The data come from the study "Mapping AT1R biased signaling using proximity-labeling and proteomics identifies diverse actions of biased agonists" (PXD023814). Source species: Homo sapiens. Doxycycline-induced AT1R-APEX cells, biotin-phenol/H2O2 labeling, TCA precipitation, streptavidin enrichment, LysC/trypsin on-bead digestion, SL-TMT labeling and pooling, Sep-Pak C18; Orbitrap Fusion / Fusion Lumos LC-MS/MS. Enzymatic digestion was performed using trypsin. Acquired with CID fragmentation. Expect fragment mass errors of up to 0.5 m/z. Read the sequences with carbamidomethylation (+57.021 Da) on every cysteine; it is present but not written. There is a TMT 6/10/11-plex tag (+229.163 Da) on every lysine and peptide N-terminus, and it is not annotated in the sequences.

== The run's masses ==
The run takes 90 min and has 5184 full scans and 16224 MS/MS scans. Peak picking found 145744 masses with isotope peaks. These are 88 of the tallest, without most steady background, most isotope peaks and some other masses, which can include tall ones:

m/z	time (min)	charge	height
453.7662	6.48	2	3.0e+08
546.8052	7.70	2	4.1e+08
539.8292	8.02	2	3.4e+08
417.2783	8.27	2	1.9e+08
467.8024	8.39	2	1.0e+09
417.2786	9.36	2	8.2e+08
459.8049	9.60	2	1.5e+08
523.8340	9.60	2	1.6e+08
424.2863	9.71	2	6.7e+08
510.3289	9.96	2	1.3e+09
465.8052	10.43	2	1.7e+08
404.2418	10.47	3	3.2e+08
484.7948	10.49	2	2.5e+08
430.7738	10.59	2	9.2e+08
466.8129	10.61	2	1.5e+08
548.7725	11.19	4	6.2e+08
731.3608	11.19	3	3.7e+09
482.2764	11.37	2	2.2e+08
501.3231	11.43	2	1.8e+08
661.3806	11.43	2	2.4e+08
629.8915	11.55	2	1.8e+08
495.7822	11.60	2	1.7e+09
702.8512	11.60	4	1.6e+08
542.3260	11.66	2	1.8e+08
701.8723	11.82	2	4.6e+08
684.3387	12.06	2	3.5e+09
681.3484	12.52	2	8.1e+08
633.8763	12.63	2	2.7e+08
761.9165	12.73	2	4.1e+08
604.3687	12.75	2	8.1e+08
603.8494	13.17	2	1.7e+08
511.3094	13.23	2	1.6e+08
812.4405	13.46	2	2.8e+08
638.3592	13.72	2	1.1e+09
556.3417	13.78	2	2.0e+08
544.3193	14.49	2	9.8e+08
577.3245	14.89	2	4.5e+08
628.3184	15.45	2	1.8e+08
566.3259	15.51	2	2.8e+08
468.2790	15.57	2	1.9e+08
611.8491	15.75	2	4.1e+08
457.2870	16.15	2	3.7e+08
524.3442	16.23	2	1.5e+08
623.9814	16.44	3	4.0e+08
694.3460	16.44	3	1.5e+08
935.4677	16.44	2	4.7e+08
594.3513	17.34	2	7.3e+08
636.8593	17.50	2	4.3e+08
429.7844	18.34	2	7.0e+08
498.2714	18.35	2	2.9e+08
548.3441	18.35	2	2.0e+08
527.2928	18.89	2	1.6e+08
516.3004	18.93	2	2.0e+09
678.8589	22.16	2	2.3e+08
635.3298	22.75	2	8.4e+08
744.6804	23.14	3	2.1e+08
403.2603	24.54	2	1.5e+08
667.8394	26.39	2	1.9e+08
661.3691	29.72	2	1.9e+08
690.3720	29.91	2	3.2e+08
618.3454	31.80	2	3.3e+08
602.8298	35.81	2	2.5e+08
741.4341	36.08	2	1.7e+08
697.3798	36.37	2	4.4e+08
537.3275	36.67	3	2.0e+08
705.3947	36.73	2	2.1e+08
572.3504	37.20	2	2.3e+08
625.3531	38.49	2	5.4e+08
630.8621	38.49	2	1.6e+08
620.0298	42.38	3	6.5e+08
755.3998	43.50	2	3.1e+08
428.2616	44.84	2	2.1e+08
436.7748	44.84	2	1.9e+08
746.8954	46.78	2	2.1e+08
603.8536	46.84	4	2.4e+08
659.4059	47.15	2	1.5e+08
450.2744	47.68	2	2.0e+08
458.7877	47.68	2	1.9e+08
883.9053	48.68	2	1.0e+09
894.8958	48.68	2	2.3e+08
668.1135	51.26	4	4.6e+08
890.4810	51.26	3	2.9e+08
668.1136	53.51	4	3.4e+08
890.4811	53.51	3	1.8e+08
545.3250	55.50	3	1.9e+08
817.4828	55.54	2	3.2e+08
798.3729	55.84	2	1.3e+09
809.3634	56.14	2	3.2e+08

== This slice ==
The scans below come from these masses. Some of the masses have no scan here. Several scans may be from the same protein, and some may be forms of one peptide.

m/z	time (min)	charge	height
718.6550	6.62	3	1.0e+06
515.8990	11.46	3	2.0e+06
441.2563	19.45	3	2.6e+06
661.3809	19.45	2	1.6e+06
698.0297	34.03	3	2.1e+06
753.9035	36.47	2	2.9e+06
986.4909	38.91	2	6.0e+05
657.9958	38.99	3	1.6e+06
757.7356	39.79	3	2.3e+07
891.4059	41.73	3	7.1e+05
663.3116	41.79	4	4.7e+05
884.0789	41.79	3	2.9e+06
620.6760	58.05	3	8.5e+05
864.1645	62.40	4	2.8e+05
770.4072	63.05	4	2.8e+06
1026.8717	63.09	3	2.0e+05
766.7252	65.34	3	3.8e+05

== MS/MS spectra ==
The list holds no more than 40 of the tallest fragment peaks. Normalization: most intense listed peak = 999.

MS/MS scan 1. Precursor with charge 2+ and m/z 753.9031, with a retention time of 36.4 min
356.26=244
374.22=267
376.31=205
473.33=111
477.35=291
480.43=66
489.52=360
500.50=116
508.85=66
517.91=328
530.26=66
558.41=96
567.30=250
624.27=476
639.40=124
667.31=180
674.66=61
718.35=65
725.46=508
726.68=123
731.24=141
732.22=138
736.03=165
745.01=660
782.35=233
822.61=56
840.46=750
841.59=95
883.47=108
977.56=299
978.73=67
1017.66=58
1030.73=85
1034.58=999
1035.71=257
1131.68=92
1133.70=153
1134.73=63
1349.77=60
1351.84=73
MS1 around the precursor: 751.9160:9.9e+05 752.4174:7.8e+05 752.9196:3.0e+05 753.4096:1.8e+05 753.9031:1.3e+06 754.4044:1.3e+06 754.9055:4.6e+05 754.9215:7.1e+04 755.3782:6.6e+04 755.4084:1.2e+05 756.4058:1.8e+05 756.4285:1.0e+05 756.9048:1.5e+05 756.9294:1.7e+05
Proposed sequence: M(ox)LEYGEYK (very low, 35%)
Source protein: MAGUK p55 subfamily member 4 (MPP4, Q96JB8), if the peptide is right
Fragment matches:
mz,ion
745.01,p-H2O^2
725.46,y4
782.35,b4
376.31,y1
500.50,y6-H2O^2
473.33,b2-NH3
1131.68,b7
1017.66,y6

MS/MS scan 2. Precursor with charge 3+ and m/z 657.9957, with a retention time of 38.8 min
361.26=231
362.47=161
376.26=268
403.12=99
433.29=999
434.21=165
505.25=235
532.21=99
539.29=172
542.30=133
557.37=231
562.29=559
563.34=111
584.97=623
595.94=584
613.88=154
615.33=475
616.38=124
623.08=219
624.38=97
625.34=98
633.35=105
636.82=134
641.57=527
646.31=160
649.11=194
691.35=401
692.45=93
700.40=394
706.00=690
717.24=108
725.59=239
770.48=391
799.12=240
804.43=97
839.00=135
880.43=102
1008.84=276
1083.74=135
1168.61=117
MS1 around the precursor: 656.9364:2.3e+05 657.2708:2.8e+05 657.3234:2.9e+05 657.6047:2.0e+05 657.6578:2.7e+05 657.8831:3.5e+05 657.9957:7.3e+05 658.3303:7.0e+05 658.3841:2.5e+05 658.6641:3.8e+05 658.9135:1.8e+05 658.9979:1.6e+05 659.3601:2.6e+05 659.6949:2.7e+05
Proposed sequence: MPVCYQCLEEGK (high, 99%)
Source protein: E3 ubiquitin-protein ligase TRIM9 (TRIM9, Q9C026)
Fragment matches:
mz,ion
433.29,y2
706.00,b9^2
584.97,b7^2
562.29,y3
641.57,b8^2
691.35,y4
770.48,b10^2
376.26,y1
799.12,b11^2
557.37,b3
361.26,b1
539.29,b3-H2O
434.21,y2+i
1168.61,b7
563.34,y3+i
717.24,b4
880.43,b5
804.43,y5
692.45,y4+i

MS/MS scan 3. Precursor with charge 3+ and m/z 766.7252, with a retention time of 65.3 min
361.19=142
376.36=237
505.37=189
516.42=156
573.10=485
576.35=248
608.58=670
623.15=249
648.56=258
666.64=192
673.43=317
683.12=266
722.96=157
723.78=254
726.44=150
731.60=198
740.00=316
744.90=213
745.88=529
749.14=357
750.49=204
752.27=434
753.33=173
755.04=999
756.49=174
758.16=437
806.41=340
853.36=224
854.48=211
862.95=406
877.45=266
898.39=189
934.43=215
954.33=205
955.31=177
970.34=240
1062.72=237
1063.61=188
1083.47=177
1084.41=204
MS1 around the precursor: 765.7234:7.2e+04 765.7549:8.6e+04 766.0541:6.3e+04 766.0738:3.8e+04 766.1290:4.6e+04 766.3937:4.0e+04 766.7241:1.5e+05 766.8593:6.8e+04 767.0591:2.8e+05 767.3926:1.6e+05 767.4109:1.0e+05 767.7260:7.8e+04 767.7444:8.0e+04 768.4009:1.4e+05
Proposed sequence: AYIATQGPLAETTEDFWR (high, 99%)
Source protein: Receptor-type tyrosine-protein phosphatase S (PTPRS, Q13332) (or a close relative)
Fragment matches:
mz,ion
608.58,b10^2
573.10,b9^2
752.27,y5
683.12,y11^2
877.45,b6
623.15,y4
1062.72,b17^2
853.36,y6
934.43,b7
954.33,y7
1083.47,y8
753.33,y5+i
361.19,y2

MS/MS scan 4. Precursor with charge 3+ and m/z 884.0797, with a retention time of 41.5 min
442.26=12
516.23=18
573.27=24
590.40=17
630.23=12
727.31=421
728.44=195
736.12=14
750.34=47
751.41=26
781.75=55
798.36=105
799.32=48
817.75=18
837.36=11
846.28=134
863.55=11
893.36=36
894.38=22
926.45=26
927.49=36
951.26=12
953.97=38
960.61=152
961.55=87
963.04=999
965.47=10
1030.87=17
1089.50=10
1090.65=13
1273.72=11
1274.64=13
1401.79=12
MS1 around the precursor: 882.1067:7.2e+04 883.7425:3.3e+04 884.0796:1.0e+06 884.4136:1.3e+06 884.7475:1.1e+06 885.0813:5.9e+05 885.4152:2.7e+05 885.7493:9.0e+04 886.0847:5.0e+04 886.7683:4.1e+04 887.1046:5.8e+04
Proposed sequence: VNFCPLPSEQCYQAPGGPEDR (high, 99%)
Source protein: Thyroid receptor-interacting protein 6 (TRIP6, Q15654)
Fragment matches:
mz,ion
727.31,y7
728.44,y7+i
960.61,b6
846.28,y15^2
798.36,y8
961.55,b6+i
799.32,y8+i
750.34,b4
893.36,y16-H2O^2
751.41,b4+i
926.45,y9
516.23,y4
630.23,y6
1401.79,b10
1089.50,y10

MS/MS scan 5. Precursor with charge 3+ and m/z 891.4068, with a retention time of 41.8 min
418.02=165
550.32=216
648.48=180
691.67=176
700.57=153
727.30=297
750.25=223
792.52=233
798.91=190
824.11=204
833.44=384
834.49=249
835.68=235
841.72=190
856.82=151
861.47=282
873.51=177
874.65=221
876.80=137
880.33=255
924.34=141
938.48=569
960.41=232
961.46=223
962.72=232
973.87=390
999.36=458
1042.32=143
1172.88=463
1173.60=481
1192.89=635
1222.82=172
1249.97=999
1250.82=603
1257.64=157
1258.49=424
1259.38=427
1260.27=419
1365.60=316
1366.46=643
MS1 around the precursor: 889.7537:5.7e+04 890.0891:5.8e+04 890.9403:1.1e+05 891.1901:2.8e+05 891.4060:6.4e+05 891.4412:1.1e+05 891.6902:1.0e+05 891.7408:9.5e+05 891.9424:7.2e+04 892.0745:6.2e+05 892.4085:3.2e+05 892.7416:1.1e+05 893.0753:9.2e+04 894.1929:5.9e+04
Proposed sequence: VNFCPLPSEQCYQAPGGPEDR + a sodium ion in place of a proton (+21.982 Da) (site open) (low, 40%)
Source protein: Thyroid receptor-interacting protein 6 (TRIP6, Q15654), if the peptide is right
Fragment matches:
mz,ion
1249.97,b20^2
1172.88,y20^2
973.87,b14^2
727.30,y7
792.52,b11^2
960.41,b6
750.25,b4
648.48,b9^2
856.82,y15^2
1042.32,y18^2

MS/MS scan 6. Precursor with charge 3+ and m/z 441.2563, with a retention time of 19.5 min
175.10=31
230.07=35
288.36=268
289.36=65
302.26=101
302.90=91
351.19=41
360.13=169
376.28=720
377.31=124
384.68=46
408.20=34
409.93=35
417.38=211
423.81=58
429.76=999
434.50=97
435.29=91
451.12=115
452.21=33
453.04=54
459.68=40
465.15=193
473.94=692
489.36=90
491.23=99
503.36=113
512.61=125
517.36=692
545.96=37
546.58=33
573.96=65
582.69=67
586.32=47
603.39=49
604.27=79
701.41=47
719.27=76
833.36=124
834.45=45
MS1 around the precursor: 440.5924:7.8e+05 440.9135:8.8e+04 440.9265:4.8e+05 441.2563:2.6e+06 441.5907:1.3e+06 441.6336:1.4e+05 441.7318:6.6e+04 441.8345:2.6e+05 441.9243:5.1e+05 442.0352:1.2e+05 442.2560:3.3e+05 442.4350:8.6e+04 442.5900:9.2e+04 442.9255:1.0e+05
Proposed sequence: TCLDNLK (fairly high, 85%)
Source protein: Ras GTPase-activating-like protein IQGAP2 (IQGAP2, Q13576)
Fragment matches:
mz,ion
376.28,y1
473.94,b6^2
417.38,b5^2
360.13,b4^2 or y4^2
377.31,y1+i
833.36,b5
302.26,y3^2
491.23,b2
489.36,y2
604.27,b3
719.27,b4
603.39,y3
834.45,b5+i

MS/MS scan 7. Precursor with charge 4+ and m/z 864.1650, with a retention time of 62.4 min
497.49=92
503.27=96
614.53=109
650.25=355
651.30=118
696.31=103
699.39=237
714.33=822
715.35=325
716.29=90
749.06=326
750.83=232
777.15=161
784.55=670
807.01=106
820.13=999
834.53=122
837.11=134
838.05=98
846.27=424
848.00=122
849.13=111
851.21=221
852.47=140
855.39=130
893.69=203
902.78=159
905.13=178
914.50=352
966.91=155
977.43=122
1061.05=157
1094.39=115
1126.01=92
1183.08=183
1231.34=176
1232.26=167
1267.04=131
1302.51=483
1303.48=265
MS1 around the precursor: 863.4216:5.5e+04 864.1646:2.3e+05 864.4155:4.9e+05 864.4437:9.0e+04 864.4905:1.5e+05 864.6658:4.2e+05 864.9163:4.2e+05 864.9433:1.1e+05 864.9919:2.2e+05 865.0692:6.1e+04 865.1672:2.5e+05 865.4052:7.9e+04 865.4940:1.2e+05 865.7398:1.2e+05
Proposed sequence: no peptide assigned

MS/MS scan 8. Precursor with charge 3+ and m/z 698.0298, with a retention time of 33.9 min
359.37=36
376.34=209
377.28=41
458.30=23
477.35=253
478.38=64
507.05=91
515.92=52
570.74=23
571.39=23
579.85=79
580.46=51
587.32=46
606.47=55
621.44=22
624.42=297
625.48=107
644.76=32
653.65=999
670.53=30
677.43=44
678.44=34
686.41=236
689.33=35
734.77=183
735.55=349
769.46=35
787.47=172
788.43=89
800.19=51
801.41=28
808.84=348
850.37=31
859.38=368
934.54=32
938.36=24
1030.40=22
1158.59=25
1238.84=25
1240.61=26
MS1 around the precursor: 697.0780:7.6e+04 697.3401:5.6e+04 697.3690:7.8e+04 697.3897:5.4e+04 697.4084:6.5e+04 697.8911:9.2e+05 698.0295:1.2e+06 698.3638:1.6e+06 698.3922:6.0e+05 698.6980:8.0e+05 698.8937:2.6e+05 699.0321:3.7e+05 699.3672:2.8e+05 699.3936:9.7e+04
Proposed sequence: ANQQETEQFYFTK (high, 99%)
Source protein: SLIT-ROBO Rho GTPase-activating protein 2 (SRGAP2, O75044)
Fragment matches:
mz,ion
653.65,b9^2
859.38,b12^2
808.84,b11^2
624.42,y3
477.35,y2
376.34,y1
734.77,b10^2
787.47,y4
625.48,y3+i
507.05,b7-H2O^2
788.43,y4+i
579.85,b8^2
478.38,y2+i
606.47,y3-H2O
515.92,b7^2
587.32,y7-H2O^2
377.28,y1+i
359.37,y1-NH3
769.46,y4-H2O
934.54,y5
1158.59,b8
1030.40,b7

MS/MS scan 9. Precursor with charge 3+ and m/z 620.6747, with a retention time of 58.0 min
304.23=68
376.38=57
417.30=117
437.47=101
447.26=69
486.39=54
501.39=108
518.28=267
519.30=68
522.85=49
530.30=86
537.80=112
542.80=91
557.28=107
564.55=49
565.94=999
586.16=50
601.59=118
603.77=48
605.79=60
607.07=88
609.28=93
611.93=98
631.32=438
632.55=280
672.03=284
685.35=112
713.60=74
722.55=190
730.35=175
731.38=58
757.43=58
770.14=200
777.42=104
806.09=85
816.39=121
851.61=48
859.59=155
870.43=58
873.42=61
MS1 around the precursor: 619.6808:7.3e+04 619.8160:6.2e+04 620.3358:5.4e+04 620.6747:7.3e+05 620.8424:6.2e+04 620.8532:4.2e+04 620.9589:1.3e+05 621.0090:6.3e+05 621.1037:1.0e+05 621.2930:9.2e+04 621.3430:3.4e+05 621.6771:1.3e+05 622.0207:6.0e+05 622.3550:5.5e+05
Proposed sequence: IIDNMGQEVITLER (high, 99%)
Source protein: Phospholipid scramblase 1 (PLSCR1, O15162)
Fragment matches:
mz,ion
565.94,b8^2
631.32,y5
672.03,b10^2
518.28,y4
722.55,b11^2
730.35,y6
816.39,b5
417.30,y3
685.35,b4
501.39,b7^2
519.30,y4+i
304.23,y2
873.42,b6
731.38,y6+i
522.85,y9^2

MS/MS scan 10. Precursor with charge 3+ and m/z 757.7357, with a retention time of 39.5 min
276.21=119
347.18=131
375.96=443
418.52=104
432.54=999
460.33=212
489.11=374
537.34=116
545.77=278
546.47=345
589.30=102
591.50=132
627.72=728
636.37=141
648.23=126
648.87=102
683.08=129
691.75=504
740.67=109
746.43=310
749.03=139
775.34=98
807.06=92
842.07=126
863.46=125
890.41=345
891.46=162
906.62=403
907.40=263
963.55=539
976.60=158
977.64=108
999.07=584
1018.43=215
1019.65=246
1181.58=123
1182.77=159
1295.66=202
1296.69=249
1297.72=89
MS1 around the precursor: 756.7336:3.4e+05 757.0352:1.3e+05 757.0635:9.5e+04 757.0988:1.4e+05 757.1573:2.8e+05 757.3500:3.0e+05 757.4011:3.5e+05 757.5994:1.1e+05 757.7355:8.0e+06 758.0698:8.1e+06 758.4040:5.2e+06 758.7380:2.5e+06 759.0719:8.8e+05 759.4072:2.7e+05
Proposed sequence: HAVVNLINYQDDAELATR (high, 99%)
Source protein: Catenin beta-1 (CTNNB1, P35222)
Fragment matches:
mz,ion
432.54,b6^2
627.72,b9^2
691.75,b10^2
375.96,b5^2
906.62,b14^2
489.11,b7^2
890.41,y8
545.77,b8^2
1018.43,y9
460.33,y4
1295.66,y11
891.46,y8+i
976.60,b7
636.37,b4
749.03,b11^2
591.50,y10^2
347.18,y3
648.23,y11^2
842.07,b13^2
863.46,b6
1181.58,y10
276.21,y2
537.34,b3
977.64,b7+i
589.30,y5
775.34,y7

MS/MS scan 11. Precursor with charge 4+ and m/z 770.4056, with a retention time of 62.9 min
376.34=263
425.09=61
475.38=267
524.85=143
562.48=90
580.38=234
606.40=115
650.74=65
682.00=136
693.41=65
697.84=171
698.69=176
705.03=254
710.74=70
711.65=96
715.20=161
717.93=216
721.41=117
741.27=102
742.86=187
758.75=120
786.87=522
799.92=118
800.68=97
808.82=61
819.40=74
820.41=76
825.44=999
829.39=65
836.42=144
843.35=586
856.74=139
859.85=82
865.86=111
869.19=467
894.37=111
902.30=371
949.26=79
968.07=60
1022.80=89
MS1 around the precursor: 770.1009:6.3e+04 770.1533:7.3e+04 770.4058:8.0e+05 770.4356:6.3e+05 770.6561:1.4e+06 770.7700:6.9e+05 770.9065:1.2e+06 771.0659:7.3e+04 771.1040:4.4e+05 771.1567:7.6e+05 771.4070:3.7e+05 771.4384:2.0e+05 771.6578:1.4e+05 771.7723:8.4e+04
Proposed sequence: VEPVGHADTGLEHIPNFSLDDMVK (high, 99%)
Source protein: Partitioning defective 3 homolog (PARD3, Q8TEW0)
Fragment matches:
mz,ion
825.44,b21^3
843.35,b14^2
786.87,b13^2 or b20^3
869.19,b22^3
475.38,y2
376.34,y1
717.93,b12^2
697.84,y10^2
836.42,y5
524.85,b13^3
721.41,y4
606.40,y3
562.48,b14^3
820.41,a6
819.40,y5-NH3
710.74,b18^3
693.41,b5-H2O

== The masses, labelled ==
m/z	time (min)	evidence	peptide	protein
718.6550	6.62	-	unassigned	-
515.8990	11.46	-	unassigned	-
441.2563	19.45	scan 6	TCLDNLK	IQGAP2
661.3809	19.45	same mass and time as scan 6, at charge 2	TCLDNLK	IQGAP2
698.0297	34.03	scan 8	ANQQETEQFYFTK	SRGAP2
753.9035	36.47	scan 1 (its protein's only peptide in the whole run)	M(ox)LEYGEYK (only a guess)	MPP4, if the peptide is right (rests on one peptide)
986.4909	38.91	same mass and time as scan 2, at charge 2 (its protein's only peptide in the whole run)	MPVCYQCLEEGK	TRIM9 (rests on one peptide)
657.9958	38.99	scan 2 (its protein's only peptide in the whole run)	MPVCYQCLEEGK	TRIM9 (rests on one peptide)
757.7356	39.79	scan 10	HAVVNLINYQDDAELATR	CTNNB1
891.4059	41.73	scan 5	VNFCPLPSEQCYQAPGGPEDR, carrying a sodium ion in place of a proton (+21.982 Da) at an undetermined site (only a guess)	TRIP6, if the peptide is right
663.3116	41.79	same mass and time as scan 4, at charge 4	VNFCPLPSEQCYQAPGGPEDR	TRIP6
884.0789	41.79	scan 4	VNFCPLPSEQCYQAPGGPEDR	TRIP6
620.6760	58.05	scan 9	IIDNMGQEVITLER	PLSCR1
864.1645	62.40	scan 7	unassigned	-
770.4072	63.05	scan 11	VEPVGHADTGLEHIPNFSLDDMVK	PARD3
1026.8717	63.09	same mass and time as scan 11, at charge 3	VEPVGHADTGLEHIPNFSLDDMVK	PARD3
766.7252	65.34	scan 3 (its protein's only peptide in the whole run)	AYIATQGPLAETTEDFWR	PTPRS (or a close relative) (rests on one peptide)